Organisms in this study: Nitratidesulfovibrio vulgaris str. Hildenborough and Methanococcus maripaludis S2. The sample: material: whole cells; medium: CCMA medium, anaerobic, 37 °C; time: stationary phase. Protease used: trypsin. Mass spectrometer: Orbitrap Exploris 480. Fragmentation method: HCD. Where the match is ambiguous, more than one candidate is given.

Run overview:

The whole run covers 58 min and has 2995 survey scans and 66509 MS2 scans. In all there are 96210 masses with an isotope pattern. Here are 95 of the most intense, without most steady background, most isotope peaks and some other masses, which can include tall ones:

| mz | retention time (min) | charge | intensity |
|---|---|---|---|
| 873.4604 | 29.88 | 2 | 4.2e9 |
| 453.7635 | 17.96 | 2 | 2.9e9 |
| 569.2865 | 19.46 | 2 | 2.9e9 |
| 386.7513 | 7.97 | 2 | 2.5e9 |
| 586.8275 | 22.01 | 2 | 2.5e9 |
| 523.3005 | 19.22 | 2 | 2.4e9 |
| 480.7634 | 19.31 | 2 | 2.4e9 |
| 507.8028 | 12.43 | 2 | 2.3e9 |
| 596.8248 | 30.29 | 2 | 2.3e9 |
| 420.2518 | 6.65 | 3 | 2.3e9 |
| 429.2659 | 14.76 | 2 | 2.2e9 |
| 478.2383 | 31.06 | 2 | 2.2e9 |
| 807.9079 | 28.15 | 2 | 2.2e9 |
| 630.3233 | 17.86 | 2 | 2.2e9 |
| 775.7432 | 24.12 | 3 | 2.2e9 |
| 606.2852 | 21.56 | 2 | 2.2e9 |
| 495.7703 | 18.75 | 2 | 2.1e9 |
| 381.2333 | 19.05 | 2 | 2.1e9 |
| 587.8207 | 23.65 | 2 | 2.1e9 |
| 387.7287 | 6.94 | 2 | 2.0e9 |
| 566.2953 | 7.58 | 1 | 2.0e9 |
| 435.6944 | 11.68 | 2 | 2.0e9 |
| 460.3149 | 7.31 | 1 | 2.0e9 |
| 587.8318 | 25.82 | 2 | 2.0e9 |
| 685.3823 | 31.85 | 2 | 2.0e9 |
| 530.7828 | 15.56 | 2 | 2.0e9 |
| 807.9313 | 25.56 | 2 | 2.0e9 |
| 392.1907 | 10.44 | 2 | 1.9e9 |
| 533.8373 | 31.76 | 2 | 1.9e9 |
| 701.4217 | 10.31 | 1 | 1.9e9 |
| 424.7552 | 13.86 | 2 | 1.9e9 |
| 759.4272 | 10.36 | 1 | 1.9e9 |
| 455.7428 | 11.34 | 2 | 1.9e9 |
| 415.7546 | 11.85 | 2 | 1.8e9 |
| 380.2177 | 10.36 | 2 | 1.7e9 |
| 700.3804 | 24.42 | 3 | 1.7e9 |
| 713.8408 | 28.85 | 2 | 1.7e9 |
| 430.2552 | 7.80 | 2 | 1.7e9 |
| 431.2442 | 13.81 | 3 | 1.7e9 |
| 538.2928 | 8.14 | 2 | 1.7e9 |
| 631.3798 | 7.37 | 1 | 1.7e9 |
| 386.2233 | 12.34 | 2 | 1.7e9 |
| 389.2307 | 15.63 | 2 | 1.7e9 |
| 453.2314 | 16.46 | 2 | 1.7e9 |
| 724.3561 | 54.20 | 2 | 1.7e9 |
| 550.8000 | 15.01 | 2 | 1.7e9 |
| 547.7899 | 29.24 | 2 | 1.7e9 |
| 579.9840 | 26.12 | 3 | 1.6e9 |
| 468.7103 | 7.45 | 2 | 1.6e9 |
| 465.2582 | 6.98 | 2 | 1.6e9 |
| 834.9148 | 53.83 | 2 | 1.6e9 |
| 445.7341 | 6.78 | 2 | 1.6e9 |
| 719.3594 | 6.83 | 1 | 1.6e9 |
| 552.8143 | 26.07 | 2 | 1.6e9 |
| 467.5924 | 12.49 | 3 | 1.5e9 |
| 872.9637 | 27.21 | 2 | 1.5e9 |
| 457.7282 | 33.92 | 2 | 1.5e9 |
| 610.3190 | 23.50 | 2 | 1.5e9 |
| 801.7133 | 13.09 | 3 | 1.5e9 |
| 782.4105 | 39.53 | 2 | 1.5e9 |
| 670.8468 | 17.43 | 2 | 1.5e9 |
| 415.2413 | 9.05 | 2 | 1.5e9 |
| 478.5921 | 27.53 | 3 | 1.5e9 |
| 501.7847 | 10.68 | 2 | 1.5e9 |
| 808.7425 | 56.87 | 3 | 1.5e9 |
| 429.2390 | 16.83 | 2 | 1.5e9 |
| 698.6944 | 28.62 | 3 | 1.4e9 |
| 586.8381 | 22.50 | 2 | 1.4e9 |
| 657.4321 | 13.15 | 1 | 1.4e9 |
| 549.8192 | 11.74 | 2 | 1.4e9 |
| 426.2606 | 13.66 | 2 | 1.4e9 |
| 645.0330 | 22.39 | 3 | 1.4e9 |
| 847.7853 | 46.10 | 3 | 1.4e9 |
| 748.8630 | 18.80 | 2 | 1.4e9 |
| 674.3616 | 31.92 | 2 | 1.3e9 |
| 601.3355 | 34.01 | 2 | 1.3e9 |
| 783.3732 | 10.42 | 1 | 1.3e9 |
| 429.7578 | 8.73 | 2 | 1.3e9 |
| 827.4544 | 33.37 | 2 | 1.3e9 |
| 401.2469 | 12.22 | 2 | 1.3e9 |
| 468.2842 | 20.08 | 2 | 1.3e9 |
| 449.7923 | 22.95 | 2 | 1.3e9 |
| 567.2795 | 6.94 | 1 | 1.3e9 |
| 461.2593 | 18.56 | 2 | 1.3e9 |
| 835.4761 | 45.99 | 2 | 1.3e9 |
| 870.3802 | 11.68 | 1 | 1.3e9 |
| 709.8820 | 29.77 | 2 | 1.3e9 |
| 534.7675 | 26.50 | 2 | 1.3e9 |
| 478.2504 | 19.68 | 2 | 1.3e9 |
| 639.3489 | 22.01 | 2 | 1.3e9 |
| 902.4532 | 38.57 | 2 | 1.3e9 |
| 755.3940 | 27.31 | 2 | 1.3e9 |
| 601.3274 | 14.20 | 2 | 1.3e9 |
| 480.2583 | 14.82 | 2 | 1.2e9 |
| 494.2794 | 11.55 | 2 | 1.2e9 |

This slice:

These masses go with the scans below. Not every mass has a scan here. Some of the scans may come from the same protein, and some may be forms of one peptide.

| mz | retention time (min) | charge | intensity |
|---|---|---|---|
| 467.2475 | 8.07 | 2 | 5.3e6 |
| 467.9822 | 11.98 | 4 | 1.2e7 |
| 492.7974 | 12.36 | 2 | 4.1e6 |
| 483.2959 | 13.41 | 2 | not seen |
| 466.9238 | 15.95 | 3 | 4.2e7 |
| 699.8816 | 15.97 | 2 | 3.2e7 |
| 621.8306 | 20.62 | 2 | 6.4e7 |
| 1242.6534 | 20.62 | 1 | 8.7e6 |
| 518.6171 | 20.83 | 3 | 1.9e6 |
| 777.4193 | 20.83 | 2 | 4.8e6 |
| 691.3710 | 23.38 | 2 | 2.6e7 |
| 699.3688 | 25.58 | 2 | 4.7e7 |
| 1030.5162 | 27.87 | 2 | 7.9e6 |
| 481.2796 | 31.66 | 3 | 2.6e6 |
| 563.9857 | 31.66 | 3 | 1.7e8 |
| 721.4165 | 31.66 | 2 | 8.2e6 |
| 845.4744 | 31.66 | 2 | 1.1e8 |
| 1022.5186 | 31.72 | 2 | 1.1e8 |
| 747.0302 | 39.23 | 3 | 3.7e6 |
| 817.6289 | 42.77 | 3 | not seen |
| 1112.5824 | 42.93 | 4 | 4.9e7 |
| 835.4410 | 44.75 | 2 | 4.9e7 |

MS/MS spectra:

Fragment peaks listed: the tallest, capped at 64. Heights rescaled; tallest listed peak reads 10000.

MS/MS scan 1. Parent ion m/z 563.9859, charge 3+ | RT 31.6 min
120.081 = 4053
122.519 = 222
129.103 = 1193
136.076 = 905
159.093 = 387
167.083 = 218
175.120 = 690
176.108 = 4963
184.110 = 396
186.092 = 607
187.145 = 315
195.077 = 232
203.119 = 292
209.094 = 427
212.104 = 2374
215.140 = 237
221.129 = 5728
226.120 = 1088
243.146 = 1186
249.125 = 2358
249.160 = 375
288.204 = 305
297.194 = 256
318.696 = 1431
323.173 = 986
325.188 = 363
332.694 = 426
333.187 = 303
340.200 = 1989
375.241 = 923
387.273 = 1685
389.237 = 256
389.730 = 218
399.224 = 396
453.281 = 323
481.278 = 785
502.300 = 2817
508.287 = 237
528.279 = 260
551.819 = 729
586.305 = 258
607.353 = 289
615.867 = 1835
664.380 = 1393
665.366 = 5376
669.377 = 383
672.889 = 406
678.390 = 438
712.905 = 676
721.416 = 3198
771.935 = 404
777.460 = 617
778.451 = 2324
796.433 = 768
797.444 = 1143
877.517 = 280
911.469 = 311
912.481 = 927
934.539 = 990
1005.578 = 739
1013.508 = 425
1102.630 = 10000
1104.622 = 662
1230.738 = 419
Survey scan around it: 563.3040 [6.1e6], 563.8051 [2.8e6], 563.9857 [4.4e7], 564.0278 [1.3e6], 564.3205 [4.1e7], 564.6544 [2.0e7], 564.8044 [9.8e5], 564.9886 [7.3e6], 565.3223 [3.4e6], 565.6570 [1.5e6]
Fragment ions: 175.120 -> y(1) +R | 288.204 -> y(2) +L | 387.273 -> y(3) +V | 502.300 -> y(4) +D | 665.366 -> y(5) +Y | 333.187 -> y(5)^2 | 778.451 -> y(6) +L | 389.730 -> y(6)^2 | 877.517 -> y(7) +V | 934.539 -> y(8) +G | 1005.578 -> y(9) +A | 1102.630 -> y(10) +P | 551.819 -> y(10)^2 | 615.867 -> y(11)^2 +K | 672.889 -> y(12)^2 +N | 721.416 -> y(13)^2 +P | 481.278 -> y(13)^3 | 771.935 -> y(14)^2 +T | 249.125 -> b(2) +FT | 607.353 -> y(11)-NH3^2 | 664.380 -> y(12)-NH3^2 | 712.905 -> y(13)-NH3^2 | 221.129 -> a(2) | 184.110 -> int PN-CO | 212.104 -> int PN | 226.120 -> int PAG | 243.146 -> int NK | 297.194 -> int KPA | 325.188 -> int PAGV | 340.200 -> int PNK | 508.287 -> int PNKPA | 120.081 -> immonium F | 136.076 -> immonium Y
Possible peptides: {"FTPNKPAGVLYDVLR": "99%"}

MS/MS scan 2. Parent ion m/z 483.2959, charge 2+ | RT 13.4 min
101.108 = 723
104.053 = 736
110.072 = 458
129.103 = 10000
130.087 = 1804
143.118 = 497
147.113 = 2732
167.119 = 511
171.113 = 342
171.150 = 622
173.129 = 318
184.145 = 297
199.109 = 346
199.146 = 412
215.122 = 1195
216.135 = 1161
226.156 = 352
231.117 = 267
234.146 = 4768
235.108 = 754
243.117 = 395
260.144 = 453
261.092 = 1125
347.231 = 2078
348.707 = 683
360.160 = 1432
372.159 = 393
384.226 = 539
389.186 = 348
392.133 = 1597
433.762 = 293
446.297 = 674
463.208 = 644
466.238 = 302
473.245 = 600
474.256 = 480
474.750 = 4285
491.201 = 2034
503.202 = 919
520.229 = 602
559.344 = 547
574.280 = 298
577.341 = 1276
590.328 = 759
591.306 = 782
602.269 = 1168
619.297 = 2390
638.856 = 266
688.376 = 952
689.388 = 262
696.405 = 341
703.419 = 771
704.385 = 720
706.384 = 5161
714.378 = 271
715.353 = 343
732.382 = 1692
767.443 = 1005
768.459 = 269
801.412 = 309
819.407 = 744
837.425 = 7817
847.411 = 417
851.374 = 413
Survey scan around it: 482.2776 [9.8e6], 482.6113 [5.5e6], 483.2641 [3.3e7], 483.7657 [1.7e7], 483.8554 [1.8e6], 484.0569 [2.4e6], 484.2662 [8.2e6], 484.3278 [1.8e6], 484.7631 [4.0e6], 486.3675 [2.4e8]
Fragment ions: -
Possible peptides: no confident match

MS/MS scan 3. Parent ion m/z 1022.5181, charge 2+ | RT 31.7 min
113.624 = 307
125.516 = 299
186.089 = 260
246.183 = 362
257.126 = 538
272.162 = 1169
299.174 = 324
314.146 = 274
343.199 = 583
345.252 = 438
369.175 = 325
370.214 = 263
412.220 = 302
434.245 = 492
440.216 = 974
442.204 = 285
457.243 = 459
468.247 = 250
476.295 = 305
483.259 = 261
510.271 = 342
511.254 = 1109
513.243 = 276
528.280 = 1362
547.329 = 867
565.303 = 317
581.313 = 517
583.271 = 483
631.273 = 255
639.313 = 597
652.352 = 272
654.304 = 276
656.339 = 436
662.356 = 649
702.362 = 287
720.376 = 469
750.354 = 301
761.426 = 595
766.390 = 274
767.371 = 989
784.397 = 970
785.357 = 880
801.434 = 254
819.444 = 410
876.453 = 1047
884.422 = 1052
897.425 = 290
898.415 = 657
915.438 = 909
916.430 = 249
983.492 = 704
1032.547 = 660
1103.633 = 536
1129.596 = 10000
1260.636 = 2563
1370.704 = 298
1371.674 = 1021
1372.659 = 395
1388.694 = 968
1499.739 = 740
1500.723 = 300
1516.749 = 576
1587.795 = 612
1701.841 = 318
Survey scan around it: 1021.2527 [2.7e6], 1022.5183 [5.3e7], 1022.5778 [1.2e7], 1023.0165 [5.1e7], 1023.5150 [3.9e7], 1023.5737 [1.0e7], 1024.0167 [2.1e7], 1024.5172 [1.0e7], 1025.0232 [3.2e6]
Fragment ions: 246.183 -> y(2) +VK | 345.252 -> y(3) +V | 476.295 -> y(4) +M | 547.329 -> y(5) +A | 662.356 -> y(6) +D | 761.426 -> y(7) +V | 876.453 -> y(8) +D | 1032.547 -> y(10) +GV | 1129.596 -> y(11) +P | 565.303 -> y(11)^2 | 1260.636 -> y(12) +M | 1388.694 -> y(13) +Q | 1516.749 -> y(14) +Q | 1587.795 -> y(15) +A | 1701.841 -> y(16) +N | 272.162 -> b(3) +SAL | 343.199 -> b(4) +A | 457.243 -> b(5) +N | 528.280 -> b(6) +A | 656.339 -> b(7) +Q | 784.397 -> b(8) +Q | 915.438 -> b(9) +M | 1371.674 -> y(13)-NH3 | 1499.739 -> y(14)-NH3 | 440.216 -> b(5)-NH3 | 510.271 -> b(6)-H2O | 511.254 -> b(6)-NH3 | 639.313 -> b(7)-NH3 | 766.390 -> b(8)-H2O | 767.371 -> b(8)-NH3 | 897.425 -> b(9)-H2O | 898.415 -> b(9)-NH3 | 186.089 -> int AN | 257.126 -> int QQ | 299.174 -> int LAN | 314.146 -> int NAQ | 369.175 -> int PGVD | 442.204 -> int NAQQ | 468.247 -> int PGVDV | 583.271 -> int PGVDVD
Possible peptides: {"SALANAQQMPGVDVDAMVVK": "99%"}

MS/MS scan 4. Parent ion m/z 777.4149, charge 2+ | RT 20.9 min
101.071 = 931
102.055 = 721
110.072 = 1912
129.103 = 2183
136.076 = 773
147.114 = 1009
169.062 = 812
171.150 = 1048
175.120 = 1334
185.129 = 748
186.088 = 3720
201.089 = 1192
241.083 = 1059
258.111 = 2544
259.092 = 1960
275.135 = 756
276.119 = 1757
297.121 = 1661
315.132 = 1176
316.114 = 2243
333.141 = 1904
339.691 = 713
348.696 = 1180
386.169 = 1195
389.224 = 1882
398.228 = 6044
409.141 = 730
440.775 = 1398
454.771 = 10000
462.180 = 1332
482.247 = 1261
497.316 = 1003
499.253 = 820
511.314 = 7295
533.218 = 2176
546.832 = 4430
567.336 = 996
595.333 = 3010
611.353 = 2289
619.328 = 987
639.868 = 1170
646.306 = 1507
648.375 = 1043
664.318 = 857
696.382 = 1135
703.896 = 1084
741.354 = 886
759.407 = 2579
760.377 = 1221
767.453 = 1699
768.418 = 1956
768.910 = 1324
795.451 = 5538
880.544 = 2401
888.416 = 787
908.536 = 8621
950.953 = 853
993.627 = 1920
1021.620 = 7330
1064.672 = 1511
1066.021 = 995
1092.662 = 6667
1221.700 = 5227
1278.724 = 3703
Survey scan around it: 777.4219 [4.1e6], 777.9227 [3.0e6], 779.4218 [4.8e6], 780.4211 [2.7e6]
Fragment ions: 276.119 -> y(2) +QE | 333.141 -> y(3) +G | 462.180 -> y(4) +E | 533.218 -> y(5) +A | 646.306 -> y(6) +L | 482.247 -> b(4) | 595.333 -> b(5) +I | 696.382 -> b(6) +T | 795.451 -> b(7) +V | 398.228 -> b(7)^2 | 908.536 -> b(8) +I | 454.771 -> b(8)^2 | 1021.620 -> b(9) +L | 511.314 -> b(9)^2 | 1092.662 -> b(10) +A | 546.832 -> b(10)^2 | 1221.700 -> b(11) +E | 611.353 -> b(11)^2 | 1278.724 -> b(12) +G | 639.868 -> b(12)^2 | 703.896 -> b(13)^2 +Q | 258.111 -> y(2)-H2O | 259.092 -> y(2)-NH3 | 315.132 -> y(3)-H2O | 316.114 -> y(3)-NH3 | 389.224 -> b(7)-H2O^2 | 567.336 -> a(5) | 767.453 -> a(7) | 880.544 -> a(8) | 993.627 -> a(9) | 768.418 -> p-H2O^2 | 768.910 -> p-NH3^2 | 185.129 -> int LA | 186.088 -> int GQ | 201.089 -> int AE | 386.169 -> int AEGQ | 101.071 -> immonium Q | 102.055 -> immonium E | 110.072 -> immonium H
Possible peptides: {"RTSHITVILAEGQE": "90%"}

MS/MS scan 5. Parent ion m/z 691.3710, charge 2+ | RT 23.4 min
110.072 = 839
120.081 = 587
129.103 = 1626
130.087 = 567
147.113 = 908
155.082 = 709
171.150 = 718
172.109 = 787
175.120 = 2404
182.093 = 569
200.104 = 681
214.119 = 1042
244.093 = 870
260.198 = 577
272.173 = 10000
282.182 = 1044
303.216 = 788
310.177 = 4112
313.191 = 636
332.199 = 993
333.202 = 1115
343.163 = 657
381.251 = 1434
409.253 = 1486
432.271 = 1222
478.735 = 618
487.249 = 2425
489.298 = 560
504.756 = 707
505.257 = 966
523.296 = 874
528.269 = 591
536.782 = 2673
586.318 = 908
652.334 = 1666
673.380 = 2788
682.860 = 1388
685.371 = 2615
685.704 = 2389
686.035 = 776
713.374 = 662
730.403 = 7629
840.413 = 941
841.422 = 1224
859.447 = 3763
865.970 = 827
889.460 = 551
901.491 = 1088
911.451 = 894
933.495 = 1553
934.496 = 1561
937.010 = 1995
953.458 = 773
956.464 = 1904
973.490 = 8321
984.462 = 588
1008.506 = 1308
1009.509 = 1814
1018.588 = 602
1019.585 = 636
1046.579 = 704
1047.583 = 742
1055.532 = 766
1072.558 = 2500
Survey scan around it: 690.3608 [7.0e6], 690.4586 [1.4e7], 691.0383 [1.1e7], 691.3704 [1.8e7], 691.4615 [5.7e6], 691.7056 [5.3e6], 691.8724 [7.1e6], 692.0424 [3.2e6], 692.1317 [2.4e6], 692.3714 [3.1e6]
Fragment ions: 175.120 -> y(1) +R | 303.216 -> y(2) +K | 489.298 -> y(3) +W | 673.380 -> y(5) +PS | 730.403 -> y(6) +G | 859.447 -> y(7) +E | 973.490 -> y(8) +N | 487.249 -> y(8)^2 | 1072.558 -> y(9) +V | 536.782 -> y(9)^2 | 586.318 -> y(10)^2 +V | 310.177 -> b(3) +(pyro)-QVV | 652.334 -> b(6) +VNE | 713.374 -> y(6)-NH3 | 956.464 -> y(8)-NH3 | 478.735 -> y(8)-NH3^2 | 1055.532 -> y(9)-NH3 | 528.269 -> y(9)-NH3^2 | 282.182 -> a(3) | 682.860 -> p-NH3^2 | 155.082 -> int GP | 214.119 -> int VN | 244.093 -> int NE | 313.191 -> int VVN | 343.163 -> int VNE
Possible peptides: {"(pyro)-QVVVNEGPSWKR": "99%"}

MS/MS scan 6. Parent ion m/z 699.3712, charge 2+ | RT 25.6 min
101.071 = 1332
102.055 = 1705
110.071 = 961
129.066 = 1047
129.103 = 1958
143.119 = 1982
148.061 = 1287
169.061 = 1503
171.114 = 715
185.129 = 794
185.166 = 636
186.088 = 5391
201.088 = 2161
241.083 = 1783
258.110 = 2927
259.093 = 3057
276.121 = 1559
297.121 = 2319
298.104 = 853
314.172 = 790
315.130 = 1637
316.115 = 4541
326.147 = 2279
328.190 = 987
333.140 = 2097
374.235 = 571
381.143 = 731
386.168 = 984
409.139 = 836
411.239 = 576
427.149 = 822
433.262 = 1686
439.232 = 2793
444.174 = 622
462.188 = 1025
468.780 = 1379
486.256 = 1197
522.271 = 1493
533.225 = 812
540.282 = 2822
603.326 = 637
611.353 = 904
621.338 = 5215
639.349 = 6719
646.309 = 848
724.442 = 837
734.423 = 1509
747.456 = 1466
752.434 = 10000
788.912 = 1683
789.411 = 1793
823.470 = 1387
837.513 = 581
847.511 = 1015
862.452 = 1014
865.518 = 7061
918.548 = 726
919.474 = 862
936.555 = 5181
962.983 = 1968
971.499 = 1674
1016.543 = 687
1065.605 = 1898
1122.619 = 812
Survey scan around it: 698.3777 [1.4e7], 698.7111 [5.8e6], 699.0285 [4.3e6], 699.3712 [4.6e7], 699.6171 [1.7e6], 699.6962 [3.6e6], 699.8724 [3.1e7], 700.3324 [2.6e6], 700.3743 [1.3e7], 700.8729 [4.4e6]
Against scan 4, this peptide measures about 156.09 Da lighter. The peaks in common include scan 4's y(2), y(3), y(4), y(5) and y(6). Shifted by that mass, divided by the ion's charge: that scan's b(6) to 540.282 (b(5) here), b(7) to 639.349 (b(6) here), b(8) to 752.434 (b(7) here), b(9) to 865.518 (b(8) here), b(9)^2 to 433.262 (b(8)^2 here).
Fragment ions: 148.061 -> y(1) +E | 276.121 -> y(2) +Q | 333.140 -> y(3) +G | 462.188 -> y(4) +E | 533.225 -> y(5) +A | 646.309 -> y(6) +L | 326.147 -> b(3) +TSH | 439.232 -> b(4) +I | 540.282 -> b(5) +T | 639.349 -> b(6) +V | 752.434 -> b(7) +I | 865.518 -> b(8) +L | 433.262 -> b(8)^2 | 936.555 -> b(9) +A | 468.780 -> b(9)^2 | 1065.605 -> b(10) +E | 1122.619 -> b(11) +G | 258.110 -> y(2)-H2O | 259.093 -> y(2)-NH3 | 315.130 -> y(3)-H2O | 316.115 -> y(3)-NH3 | 444.174 -> y(4)-H2O | 522.271 -> b(5)-H2O | 621.338 -> b(6)-H2O | 734.423 -> b(7)-H2O | 847.511 -> b(8)-H2O | 918.548 -> b(9)-H2O | 411.239 -> a(4) | 611.353 -> a(6) | 724.442 -> a(7) | 185.129 -> int LA | 186.088 -> int GQ | 201.088 -> int AE | 314.172 -> int LAE | 386.168 -> int AEGQ | 101.071 -> immonium Q | 102.055 -> immonium E | 110.071 -> immonium H
Possible peptides: {"TSHITVILAEGQE": "99%"}

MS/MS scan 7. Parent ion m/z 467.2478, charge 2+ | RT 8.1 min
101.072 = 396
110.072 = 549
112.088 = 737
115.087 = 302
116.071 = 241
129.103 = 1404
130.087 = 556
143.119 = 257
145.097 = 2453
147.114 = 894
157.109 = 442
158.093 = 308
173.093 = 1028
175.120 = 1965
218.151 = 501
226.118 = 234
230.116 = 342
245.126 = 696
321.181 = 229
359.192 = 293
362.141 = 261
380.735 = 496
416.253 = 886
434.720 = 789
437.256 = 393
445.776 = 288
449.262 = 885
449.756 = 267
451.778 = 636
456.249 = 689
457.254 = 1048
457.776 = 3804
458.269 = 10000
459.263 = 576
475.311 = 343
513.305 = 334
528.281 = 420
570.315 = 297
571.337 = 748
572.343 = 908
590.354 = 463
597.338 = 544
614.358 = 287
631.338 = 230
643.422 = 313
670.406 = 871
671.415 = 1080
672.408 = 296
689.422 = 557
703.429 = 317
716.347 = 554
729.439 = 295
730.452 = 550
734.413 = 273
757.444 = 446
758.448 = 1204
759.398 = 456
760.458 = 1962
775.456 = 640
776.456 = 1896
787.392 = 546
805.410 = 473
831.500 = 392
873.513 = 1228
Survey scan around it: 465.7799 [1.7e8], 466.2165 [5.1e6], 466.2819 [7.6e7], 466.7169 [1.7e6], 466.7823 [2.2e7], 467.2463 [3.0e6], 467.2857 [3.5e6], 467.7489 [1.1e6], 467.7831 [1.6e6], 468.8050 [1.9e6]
Fragment ions: 147.114 -> y(1) +K | 218.151 -> y(2) +A | 528.281 -> b(4) | 716.347 -> b(6) +MG | 129.103 -> y(1)-H2O | 130.087 -> y(1)-NH3 | 112.088 -> immonium R-NH3
Possible peptides: {"RIEEMGAK": "90%"}

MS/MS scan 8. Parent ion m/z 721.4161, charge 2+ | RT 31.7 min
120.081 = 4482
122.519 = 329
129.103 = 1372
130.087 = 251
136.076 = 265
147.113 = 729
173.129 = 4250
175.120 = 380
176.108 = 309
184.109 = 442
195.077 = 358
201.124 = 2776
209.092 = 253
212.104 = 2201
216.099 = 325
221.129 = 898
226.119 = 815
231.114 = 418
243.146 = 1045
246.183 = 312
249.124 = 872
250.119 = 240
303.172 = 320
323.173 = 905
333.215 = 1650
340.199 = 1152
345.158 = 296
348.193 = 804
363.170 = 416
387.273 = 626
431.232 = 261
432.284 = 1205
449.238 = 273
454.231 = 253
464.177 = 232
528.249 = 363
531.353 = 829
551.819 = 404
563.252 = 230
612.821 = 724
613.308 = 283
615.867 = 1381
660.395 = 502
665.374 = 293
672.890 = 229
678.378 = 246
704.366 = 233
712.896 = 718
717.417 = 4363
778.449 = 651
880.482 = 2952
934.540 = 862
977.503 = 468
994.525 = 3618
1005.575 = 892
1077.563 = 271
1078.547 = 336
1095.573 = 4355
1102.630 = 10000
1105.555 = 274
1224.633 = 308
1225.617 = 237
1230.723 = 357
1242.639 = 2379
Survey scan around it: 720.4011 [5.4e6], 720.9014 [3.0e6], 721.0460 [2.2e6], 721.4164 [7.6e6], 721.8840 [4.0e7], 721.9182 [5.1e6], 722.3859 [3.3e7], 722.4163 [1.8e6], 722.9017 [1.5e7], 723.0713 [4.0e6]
Against scan 1, the neutral mass is about 248.12 Da lighter. The two peak together, so the shorter may have broken off the longer in the ion source. Recurring here: scan 1's y(3), y(6), y(8), y(9), y(10), y(10)^2, y(11)^2 and y(12)^2.
Fragment ions: 175.120 -> y(1) +R | 387.273 -> y(3) +VL | 778.449 -> y(6) +LYD | 934.540 -> y(8) +GV | 1005.575 -> y(9) +A | 1102.630 -> y(10) +P | 551.819 -> y(10)^2 | 1230.723 -> y(11) +K | 615.867 -> y(11)^2 | 672.890 -> y(12)^2 +N | 212.104 -> b(2) +PN | 340.199 -> b(3) +K | 195.077 -> b(2)-NH3 | 323.173 -> b(3)-NH3 | 184.109 -> a(2) | 712.896 -> p-NH3^2 | 226.119 -> int PAG | 136.076 -> immonium Y
Possible peptides: {"PNKPAGVLYDVLR": "99%"}

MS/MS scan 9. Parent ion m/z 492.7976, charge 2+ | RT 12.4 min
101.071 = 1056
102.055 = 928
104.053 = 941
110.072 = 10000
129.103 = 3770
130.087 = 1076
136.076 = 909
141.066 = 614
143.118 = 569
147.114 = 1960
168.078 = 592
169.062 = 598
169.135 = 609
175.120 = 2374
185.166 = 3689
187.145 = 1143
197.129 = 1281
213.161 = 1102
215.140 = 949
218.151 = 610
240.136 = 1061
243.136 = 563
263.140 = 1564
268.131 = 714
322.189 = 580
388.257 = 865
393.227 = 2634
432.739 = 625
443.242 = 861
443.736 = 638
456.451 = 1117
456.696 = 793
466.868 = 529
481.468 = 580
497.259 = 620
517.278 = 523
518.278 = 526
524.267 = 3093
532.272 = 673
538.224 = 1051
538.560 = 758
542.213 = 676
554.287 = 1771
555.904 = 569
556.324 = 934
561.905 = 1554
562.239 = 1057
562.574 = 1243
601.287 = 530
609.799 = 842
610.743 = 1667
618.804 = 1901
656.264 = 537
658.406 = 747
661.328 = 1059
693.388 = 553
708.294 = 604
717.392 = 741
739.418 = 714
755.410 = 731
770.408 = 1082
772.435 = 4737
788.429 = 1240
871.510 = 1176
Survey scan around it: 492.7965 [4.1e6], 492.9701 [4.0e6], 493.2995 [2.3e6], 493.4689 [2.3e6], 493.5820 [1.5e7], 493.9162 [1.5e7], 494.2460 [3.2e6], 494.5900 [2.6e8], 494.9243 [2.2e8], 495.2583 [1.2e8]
Fragment ions: 147.114 -> y(1) +K | 218.151 -> y(2) +A | 388.257 -> y(4) +GI | 772.435 -> y(8) | 871.510 -> y(9) +V | 213.161 -> b(2) +IV | 129.103 -> y(1)-H2O | 130.087 -> y(1)-NH3 | 755.410 -> y(8)-NH3 | 185.166 -> a(2)
Possible peptides: {"IVNNGVGIAK": "99%"}

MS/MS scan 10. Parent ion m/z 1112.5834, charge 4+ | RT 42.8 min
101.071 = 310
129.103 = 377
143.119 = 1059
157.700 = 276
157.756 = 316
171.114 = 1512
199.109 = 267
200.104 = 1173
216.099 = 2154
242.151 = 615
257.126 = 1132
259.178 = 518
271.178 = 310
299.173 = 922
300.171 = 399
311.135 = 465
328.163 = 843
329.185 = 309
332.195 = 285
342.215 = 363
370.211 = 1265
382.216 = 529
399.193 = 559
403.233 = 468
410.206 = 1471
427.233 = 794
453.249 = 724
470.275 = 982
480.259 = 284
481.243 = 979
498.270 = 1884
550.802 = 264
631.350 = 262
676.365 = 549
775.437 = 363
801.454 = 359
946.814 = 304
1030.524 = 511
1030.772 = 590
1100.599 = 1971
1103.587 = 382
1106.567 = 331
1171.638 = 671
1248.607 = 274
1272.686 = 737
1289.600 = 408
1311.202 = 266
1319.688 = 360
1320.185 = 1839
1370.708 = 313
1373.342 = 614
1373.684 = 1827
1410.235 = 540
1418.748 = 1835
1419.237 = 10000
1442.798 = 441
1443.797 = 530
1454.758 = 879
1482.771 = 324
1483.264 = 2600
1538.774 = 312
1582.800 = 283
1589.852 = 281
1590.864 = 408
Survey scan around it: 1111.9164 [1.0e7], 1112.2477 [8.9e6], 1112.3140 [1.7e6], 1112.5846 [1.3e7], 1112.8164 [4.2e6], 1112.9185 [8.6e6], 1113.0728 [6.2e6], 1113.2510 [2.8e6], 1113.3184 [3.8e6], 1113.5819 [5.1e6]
Fragment ions: -
Possible peptides: not identified

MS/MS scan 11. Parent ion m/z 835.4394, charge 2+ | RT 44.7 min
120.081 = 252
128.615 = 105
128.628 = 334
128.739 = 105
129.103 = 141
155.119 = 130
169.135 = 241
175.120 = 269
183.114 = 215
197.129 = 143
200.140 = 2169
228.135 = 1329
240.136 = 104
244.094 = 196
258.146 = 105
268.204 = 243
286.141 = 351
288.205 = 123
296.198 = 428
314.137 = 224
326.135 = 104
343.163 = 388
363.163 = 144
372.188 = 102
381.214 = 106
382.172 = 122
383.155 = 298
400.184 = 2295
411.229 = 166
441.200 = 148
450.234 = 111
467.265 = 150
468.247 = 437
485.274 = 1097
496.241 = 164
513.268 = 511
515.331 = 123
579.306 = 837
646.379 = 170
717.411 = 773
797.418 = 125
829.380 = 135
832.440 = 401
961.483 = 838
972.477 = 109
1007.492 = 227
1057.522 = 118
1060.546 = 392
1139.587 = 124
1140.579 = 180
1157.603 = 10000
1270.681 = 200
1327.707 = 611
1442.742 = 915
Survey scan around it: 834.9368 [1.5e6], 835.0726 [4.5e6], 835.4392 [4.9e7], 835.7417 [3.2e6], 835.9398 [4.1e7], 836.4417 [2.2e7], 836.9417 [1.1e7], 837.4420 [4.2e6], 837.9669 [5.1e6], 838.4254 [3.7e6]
Fragment ions: 175.120 -> y(1) +R | 288.205 -> y(2) +L | 515.331 -> y(4) +NL | 646.379 -> y(5) +M | 717.411 -> y(6) +A | 832.440 -> y(7) +D | 961.483 -> y(8) +E | 1060.546 -> y(9) +V | 1157.603 -> y(10) +P | 579.306 -> y(10)^2 | 1270.681 -> y(11) +L | 1327.707 -> y(12) +G | 1442.742 -> y(13) +D | 228.135 -> b(2) +NI | 343.163 -> b(3) +D | 400.184 -> b(4) +G | 513.268 -> b(5) +L | 1139.587 -> y(10)-H2O | 1140.579 -> y(10)-NH3 | 326.135 -> b(3)-NH3 | 382.172 -> b(4)-H2O | 383.155 -> b(4)-NH3 | 496.241 -> b(5)-NH3 | 200.140 -> a(2) | 372.188 -> a(4) | 485.274 -> a(5) | 169.135 -> int PV-CO | 197.129 -> int PV | 286.141 -> int IDG | 441.200 -> int PVED
Possible peptides: {"NIDGLPVEDAMNLLR": "99%"}

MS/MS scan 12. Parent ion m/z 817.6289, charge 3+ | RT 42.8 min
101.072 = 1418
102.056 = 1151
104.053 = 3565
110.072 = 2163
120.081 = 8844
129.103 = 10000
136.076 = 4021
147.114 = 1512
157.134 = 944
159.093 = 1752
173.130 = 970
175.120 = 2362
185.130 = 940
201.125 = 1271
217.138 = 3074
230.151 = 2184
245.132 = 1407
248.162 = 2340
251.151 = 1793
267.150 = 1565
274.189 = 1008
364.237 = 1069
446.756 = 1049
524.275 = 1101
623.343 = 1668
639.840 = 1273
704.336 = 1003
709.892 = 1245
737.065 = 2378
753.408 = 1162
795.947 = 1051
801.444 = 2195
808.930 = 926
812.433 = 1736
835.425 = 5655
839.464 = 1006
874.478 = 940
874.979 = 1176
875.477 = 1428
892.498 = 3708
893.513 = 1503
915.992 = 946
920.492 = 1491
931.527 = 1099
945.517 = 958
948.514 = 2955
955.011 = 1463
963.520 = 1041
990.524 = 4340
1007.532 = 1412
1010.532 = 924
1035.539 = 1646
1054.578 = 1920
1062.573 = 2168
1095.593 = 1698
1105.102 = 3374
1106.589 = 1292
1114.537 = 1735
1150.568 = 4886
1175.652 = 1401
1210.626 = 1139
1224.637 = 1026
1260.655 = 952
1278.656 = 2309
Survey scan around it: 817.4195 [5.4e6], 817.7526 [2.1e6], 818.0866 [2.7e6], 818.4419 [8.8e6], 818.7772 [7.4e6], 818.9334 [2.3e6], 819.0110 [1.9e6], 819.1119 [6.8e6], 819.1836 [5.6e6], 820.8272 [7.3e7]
Fragment ions: -
Possible peptides: none found
Several fragments fit a peptide of similar m/z: MLTKAEFVAALKDSLPDVFETK, charge 3, m/z 818.44; its peaks: 147.114 -> y(1) | 245.132 -> b(2) | 248.162 -> y(2) | 524.275 -> y(4) | 623.343 -> y(5) | 835.425 -> y(7) | 920.492 -> b(8) | 1035.539 -> y(9) | 1150.568 -> y(10) | 1175.652 -> b(11) | 1278.656 -> y(11)

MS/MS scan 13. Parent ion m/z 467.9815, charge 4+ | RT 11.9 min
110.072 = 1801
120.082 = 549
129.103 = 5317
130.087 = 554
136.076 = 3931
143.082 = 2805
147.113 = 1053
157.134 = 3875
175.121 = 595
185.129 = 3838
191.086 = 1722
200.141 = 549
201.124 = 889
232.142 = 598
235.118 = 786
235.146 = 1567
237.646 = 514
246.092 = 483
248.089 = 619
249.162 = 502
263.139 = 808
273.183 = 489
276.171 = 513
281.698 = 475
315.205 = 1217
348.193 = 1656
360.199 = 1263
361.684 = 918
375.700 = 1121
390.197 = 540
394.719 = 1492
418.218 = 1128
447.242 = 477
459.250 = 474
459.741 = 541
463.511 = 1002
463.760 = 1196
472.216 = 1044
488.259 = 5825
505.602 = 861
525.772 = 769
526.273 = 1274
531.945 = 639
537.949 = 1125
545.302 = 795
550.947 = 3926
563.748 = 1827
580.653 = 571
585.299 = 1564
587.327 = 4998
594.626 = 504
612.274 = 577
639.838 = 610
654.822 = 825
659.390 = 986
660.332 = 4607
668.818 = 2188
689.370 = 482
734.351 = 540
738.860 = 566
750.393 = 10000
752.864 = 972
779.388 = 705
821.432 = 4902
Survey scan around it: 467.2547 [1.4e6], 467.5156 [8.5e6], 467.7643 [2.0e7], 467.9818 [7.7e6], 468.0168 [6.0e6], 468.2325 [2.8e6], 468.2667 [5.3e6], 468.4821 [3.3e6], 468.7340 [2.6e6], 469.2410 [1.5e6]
Fragment ions: -
Possible peptides: unassigned

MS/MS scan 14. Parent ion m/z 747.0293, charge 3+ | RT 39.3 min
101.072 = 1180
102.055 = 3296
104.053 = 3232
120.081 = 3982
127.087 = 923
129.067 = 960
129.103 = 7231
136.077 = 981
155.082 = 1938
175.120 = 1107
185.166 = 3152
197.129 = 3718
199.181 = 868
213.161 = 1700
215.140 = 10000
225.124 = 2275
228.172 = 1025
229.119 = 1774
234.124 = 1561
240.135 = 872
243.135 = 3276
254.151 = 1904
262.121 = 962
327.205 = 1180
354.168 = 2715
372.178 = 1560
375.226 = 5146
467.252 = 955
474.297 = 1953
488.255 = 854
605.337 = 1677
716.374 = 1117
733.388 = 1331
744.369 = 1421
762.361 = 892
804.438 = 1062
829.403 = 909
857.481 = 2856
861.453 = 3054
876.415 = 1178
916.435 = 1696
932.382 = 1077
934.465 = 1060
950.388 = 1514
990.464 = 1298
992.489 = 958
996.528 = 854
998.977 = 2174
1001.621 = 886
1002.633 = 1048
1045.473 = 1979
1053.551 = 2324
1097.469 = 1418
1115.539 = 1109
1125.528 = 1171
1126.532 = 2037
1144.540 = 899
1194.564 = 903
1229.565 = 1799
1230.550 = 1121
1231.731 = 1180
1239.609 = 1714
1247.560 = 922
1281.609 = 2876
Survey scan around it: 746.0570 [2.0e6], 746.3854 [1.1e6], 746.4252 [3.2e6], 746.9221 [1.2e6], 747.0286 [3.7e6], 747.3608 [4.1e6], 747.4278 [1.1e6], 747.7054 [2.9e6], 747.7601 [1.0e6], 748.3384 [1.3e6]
Fragment ions: 375.226 -> y(3) +DIK | 467.252 -> y(8)^2 | 1281.609 -> y(11) +NSF | 733.388 -> y(13)^2 +LA | 129.103 -> y(1)-H2O | 102.055 -> immonium E | 104.053 -> immonium M | 120.081 -> immonium F
Possible peptides: {"TGDELEELANSFNKMANDIK": "25%", "another sequence or form": "75%"}

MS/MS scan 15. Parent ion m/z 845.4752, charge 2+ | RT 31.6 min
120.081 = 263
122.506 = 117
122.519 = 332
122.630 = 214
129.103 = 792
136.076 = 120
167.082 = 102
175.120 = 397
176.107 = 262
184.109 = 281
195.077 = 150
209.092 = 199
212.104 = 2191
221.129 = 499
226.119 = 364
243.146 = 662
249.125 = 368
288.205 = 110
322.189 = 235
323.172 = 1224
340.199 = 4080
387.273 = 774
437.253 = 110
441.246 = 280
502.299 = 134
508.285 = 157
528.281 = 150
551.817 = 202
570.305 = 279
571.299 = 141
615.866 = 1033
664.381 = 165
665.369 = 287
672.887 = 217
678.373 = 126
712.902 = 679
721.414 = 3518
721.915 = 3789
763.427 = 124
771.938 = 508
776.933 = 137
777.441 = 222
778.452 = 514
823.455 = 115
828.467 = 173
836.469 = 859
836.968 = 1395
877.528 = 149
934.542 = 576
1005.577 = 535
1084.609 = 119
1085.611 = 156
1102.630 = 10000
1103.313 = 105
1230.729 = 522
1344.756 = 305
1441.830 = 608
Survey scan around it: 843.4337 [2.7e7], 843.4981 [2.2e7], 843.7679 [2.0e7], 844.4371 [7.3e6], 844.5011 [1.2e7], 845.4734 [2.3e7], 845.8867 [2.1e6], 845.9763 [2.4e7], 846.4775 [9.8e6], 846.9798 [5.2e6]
Same neutral mass as scan 1, in a different charge state and at about the same time. The peaks in common include that scan's y(8), y(9), y(10), y(10)^2, y(11)^2, y(12)^2, y(13)^2 and y(14)^2.
Fragment ions: 175.120 -> y(1) +R | 288.205 -> y(2) +L | 387.273 -> y(3) +V | 502.299 -> y(4) +D | 665.369 -> y(5) +Y | 778.452 -> y(6) +L | 877.528 -> y(7) +V | 934.542 -> y(8) +G | 1005.577 -> y(9) +A | 1102.630 -> y(10) +P | 551.817 -> y(10)^2 | 1230.729 -> y(11) +K | 615.866 -> y(11)^2 | 1344.756 -> y(12) +N | 672.887 -> y(12)^2 | 1441.830 -> y(13) +P | 721.414 -> y(13)^2 | 771.938 -> y(14)^2 +T | 249.125 -> b(2) +FT | 1084.609 -> y(10)-H2O | 1085.611 -> y(10)-NH3 | 664.381 -> y(12)-NH3^2 | 712.902 -> y(13)-NH3^2 | 763.427 -> y(14)-NH3^2 | 570.305 -> b(5)-H2O | 221.129 -> a(2) | 836.469 -> p-H2O^2 | 836.968 -> p-NH3^2 | 184.109 -> int PN-CO | 212.104 -> int PN | 226.119 -> int PAG | 243.146 -> int NK | 340.199 -> int PNK | 437.253 -> int PNKP | 441.246 -> int TPNK | 120.081 -> immonium F | 136.076 -> immonium Y | 721.915 -> y(13)^2 isotope
Possible peptides: {"FTPNKPAGVLYDVLR": "99%"}

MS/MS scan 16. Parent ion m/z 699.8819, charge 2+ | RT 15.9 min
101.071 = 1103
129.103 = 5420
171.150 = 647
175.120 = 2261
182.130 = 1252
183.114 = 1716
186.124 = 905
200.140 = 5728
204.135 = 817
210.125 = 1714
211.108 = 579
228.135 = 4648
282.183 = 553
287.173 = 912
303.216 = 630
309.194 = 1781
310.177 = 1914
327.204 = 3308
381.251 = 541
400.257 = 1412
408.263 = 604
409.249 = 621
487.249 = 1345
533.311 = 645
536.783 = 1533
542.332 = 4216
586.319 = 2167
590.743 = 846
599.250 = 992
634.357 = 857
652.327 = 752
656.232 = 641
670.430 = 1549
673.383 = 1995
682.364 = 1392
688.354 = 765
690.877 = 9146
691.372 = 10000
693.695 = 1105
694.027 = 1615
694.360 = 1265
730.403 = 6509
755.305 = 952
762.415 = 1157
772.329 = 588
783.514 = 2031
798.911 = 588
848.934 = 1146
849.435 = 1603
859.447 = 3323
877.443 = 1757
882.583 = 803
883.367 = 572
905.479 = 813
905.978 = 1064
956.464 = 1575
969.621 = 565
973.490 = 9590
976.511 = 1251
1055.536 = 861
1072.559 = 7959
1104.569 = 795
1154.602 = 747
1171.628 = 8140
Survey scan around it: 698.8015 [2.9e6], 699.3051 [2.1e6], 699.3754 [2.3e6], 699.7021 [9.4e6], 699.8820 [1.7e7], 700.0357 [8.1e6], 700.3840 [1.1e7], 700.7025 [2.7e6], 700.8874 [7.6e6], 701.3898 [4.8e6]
Against scan 5, the neutral mass is about 17.02 Da heavier. The peaks in common include that scan's y(5), y(6), y(7), y(8), y(8)^2, y(9), y(9)^2 and y(10)^2. Shifted by that mass: scan 5's b(3) to 327.204.
Fragment ions: 175.120 -> y(1) +R | 303.216 -> y(2) +K | 673.383 -> y(5) +PSW | 730.403 -> y(6) +G | 859.447 -> y(7) +E | 973.490 -> y(8) +N | 487.249 -> y(8)^2 | 1072.559 -> y(9) +V | 536.783 -> y(9)^2 | 1171.628 -> y(10) +V | 586.319 -> y(10)^2 | 228.135 -> b(2) +QV | 327.204 -> b(3) +V | 956.464 -> y(8)-NH3 | 1055.536 -> y(9)-NH3 | 1154.602 -> y(10)-NH3 | 210.125 -> b(2)-H2O | 211.108 -> b(2)-NH3 | 309.194 -> b(3)-H2O | 310.177 -> b(3)-NH3 | 408.263 -> b(4)-H2O | 409.249 -> b(4)-NH3 | 652.327 -> b(6)-NH3 | 101.071 -> a(1) | 200.140 -> a(2) | 690.877 -> p-H2O^2 | 691.372 -> p-NH3^2
Possible peptides: {"QVVVNEGPSWKR": "99%"}
Likely co-fragmented peptide: TGKITFTDKQVDQTTGTVR, charge 3, m/z 699.37; its peaks: 287.173 -> b(3) | 400.257 -> b(4) | 634.357 -> y(6) | 762.415 -> y(7) | 877.443 -> y(8) | 976.511 -> y(9) | 1104.569 -> y(10)

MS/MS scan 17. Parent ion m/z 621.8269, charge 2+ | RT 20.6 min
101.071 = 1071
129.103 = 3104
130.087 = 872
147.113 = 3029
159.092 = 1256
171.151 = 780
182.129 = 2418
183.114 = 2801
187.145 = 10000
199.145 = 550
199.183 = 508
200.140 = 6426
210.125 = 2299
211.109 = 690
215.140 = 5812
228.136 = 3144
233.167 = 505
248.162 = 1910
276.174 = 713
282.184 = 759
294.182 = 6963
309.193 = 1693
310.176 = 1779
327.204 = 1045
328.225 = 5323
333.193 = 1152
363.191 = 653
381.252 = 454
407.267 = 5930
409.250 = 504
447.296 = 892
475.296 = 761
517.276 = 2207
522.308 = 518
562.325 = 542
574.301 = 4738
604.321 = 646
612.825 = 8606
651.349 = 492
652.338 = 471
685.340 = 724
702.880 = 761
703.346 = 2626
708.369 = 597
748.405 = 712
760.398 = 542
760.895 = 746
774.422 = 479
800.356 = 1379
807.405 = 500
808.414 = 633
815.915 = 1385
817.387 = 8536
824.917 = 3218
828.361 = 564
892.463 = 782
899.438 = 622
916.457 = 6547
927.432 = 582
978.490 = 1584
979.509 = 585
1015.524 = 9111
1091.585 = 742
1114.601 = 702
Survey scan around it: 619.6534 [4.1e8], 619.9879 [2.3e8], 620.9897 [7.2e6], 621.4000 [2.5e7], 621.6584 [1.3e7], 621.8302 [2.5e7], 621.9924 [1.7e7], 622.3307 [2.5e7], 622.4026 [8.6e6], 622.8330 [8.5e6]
Relative to scan 16, the neutral mass is about 156.11 Da lighter. Recurring here: scan 16's b(2) and b(3). Moved by the same mass: scan 16's y(5) to 517.276 (y(4) here), y(6) to 574.301 (y(5) here), y(7) to 703.346 (y(6) here), y(8) to 817.387 (y(7) here), y(9) to 916.457 (y(8) here).
Fragment ions: 147.113 -> y(1) +K | 333.193 -> y(2) +W | 517.276 -> y(4) +PS | 574.301 -> y(5) +G | 703.346 -> y(6) +E | 817.387 -> y(7) +N | 916.457 -> y(8) +V | 1015.524 -> y(9) +V | 1114.601 -> y(10) +V | 228.136 -> b(2) +QV | 327.204 -> b(3) +V | 129.103 -> y(1)-H2O | 130.087 -> y(1)-NH3 | 685.340 -> y(6)-H2O | 800.356 -> y(7)-NH3 | 899.438 -> y(8)-NH3 | 210.125 -> b(2)-H2O | 211.109 -> b(2)-NH3 | 309.193 -> b(3)-H2O | 310.176 -> b(3)-NH3 | 409.250 -> b(4)-NH3 | 522.308 -> b(5)-H2O | 651.349 -> b(6)-H2O | 652.338 -> b(6)-NH3 | 708.369 -> b(7)-H2O | 892.463 -> b(9)-H2O | 101.071 -> a(1) | 200.140 -> a(2) | 612.825 -> p-H2O^2 | 171.151 -> int VV-CO | 199.145 -> int VV | 159.092 -> immonium W
Possible peptides: {"QVVVNEGPSWK": "90%"}
Likely co-fragmented peptide: TIEDGQKITEWAKDTK, charge 3, m/z 621.66; its peaks: 215.140 -> b(2) | 248.162 -> y(2) | 363.191 -> y(3) | 562.325 -> y(5) | 748.405 -> y(6) | 978.490 -> y(8) | 1091.585 -> y(9)

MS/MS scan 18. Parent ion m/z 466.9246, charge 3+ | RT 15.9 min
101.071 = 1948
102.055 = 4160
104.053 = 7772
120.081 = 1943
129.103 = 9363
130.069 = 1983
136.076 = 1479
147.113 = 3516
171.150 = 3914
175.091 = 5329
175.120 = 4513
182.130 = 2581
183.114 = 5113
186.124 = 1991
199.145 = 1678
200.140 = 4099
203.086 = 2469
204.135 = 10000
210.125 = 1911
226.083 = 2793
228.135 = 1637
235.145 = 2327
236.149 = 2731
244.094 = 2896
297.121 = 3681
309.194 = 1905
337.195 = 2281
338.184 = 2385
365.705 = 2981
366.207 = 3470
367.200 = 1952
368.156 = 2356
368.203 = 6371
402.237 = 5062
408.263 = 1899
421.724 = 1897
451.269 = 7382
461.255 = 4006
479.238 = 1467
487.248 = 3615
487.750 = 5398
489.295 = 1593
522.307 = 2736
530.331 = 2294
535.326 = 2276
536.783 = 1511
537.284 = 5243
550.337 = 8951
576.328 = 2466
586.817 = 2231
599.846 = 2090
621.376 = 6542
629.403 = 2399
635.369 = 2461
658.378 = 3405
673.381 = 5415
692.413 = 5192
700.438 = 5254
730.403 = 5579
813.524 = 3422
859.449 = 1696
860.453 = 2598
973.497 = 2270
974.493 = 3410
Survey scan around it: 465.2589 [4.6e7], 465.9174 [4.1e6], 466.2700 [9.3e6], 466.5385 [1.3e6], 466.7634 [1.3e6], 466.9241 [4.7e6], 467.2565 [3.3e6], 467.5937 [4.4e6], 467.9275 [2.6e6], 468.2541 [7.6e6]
Same neutral mass as scan 16, in a different charge state and at about the same time. Shared peaks include scan 16's b(2), y(1), y(5), y(6), y(7), y(8), y(8)^2 and y(9)^2.
Fragment ions: 175.120 -> y(1) +R | 489.295 -> y(3) +WK | 576.328 -> y(4) +S | 673.381 -> y(5) +P | 337.195 -> y(5)^2 | 730.403 -> y(6) +G | 365.705 -> y(6)^2 | 859.449 -> y(7) +E | 973.497 -> y(8) +N | 487.248 -> y(8)^2 | 536.783 -> y(9)^2 +V | 228.135 -> b(2) +QV | 210.125 -> b(2)-H2O | 309.194 -> b(3)-H2O | 408.263 -> b(4)-H2O | 522.307 -> b(5)-H2O | 101.071 -> a(1) | 200.140 -> a(2) | 102.055 -> immonium E
Possible peptides: {"QVVVNEGPSWKR": "99%"}
Likely co-fragmented peptide: MAEGAQLAVKPSAK, charge 3, m/z 467.59; its peaks: 147.113 -> y(1) | 203.086 -> b(2) | 402.237 -> y(4) | 530.331 -> y(5) | 629.403 -> y(6) | 700.438 -> y(7) | 813.524 -> y(8)

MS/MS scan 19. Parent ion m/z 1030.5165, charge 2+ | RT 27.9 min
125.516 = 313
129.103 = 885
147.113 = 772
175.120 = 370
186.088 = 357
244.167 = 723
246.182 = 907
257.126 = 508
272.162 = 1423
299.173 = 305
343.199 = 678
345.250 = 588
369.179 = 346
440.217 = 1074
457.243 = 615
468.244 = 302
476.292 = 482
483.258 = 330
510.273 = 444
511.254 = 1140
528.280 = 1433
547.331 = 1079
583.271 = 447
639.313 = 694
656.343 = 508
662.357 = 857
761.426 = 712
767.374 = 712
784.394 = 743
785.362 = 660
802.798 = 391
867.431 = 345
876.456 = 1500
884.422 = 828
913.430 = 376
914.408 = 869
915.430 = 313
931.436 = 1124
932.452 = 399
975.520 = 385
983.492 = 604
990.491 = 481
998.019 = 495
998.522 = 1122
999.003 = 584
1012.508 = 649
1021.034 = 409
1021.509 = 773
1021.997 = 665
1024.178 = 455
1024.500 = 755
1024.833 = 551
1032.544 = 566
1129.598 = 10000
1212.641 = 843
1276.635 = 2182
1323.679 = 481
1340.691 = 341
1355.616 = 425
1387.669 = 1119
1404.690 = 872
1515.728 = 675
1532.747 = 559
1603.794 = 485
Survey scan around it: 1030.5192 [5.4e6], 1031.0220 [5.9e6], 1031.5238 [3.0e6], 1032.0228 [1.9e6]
Compared with scan 3, the neutral mass is about 16.00 Da heavier. The peaks in common include scan 3's y(3), y(4), y(5), y(6), y(7), y(8), y(10) and y(11). Shifted by that mass: scan 3's b(9) to 931.436, y(12) to 1276.635, y(13) to 1404.690, y(14) to 1532.747, y(15) to 1603.794.
Fragment ions: 147.113 -> y(1) +K | 246.182 -> y(2) +V | 345.250 -> y(3) +V | 476.292 -> y(4) +M | 547.331 -> y(5) +A | 662.357 -> y(6) +D | 761.426 -> y(7) +V | 876.456 -> y(8) +D | 975.520 -> y(9) +V | 1032.544 -> y(10) +G | 1129.598 -> y(11) +P | 1276.635 -> y(12) +M(ox) | 1404.690 -> y(13) +Q | 1532.747 -> y(14) +Q | 1603.794 -> y(15) +A | 272.162 -> b(3) +SAL | 343.199 -> b(4) +A | 457.243 -> b(5) +N | 528.280 -> b(6) +A | 656.343 -> b(7) +Q | 784.394 -> b(8) +Q | 931.436 -> b(9) +M(ox) | 129.103 -> y(1)-H2O | 1212.641 -> y(12)-CH4SO | 1340.691 -> y(13)-CH4SO | 1387.669 -> y(13)-NH3 | 1515.728 -> y(14)-NH3 | 440.217 -> b(5)-NH3 | 510.273 -> b(6)-H2O | 511.254 -> b(6)-NH3 | 639.313 -> b(7)-NH3 | 767.374 -> b(8)-NH3 | 867.431 -> b(9)-CH4SO | 913.430 -> b(9)-H2O | 914.408 -> b(9)-NH3 | 244.167 -> a(3) | 998.522 -> p-CH4SO^2 | 1021.509 -> p-H2O^2 | 1021.997 -> p-NH3^2 | 186.088 -> int AN | 257.126 -> int QQ | 299.173 -> int LAN | 369.179 -> int PGVD | 468.244 -> int PGVDV | 583.271 -> int PGVDVD
Possible peptides: {"SALANAQQM(ox)PGVDVDAMVVK": "99%"}

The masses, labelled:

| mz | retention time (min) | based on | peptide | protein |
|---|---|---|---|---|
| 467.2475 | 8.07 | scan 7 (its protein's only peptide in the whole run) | RIEEMGAK | Elp3/MiaA/NifB-like radical SAM core domain-containing protein (Q6LYH7) (rests on one peptide) |
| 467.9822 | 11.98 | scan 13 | no label | - |
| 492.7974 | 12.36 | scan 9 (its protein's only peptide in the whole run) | IVNNGVGIAK | selD (rests on one peptide) |
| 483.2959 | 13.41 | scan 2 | no label | - |
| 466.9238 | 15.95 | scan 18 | QVVVNEGPSWKR | rplV |
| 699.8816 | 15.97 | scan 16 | QVVVNEGPSWKR | rplV |
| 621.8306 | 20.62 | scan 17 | QVVVNEGPSWK | rplV |
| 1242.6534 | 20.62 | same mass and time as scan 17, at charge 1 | QVVVNEGPSWK | rplV |
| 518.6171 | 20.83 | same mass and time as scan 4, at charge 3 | RTSHITVILAEGQE | rplV |
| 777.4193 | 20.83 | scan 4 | RTSHITVILAEGQE | rplV |
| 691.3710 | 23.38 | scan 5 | (pyro)-QVVVNEGPSWKR | rplV |
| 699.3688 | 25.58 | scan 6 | TSHITVILAEGQE | rplV |
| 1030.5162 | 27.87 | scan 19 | SALANAQQM(ox)PGVDVDAMVVK | rplV |
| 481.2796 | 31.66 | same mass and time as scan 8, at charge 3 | PNKPAGVLYDVLR | rplV |
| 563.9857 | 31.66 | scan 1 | FTPNKPAGVLYDVLR | rplV |
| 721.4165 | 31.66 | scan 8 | PNKPAGVLYDVLR | rplV |
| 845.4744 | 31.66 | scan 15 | FTPNKPAGVLYDVLR | rplV |
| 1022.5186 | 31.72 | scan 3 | SALANAQQMPGVDVDAMVVK | rplV |
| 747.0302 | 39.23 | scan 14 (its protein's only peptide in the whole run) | TGDELEELANSFNKMANDIK (only a guess) | a variant or close relative of Methyl-accepting chemotaxis protein (Q6M058), if the peptide is right (rests on one peptide) |
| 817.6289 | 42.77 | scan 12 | no label | - |
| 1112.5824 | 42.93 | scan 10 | no label | - |
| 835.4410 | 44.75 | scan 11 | NIDGLPVEDAMNLLR | rplV |

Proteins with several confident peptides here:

- Scans 1, 3, 4, 5, 6, 8, 11, 15, 16, 17, 18 and 19: 8 peptides of Large ribosomal subunit protein uL22 (rplV, Q72CH5, Nitratidesulfovibrio vulgaris). These scans cover residues 23-84 and 99-112 of its 112 residues.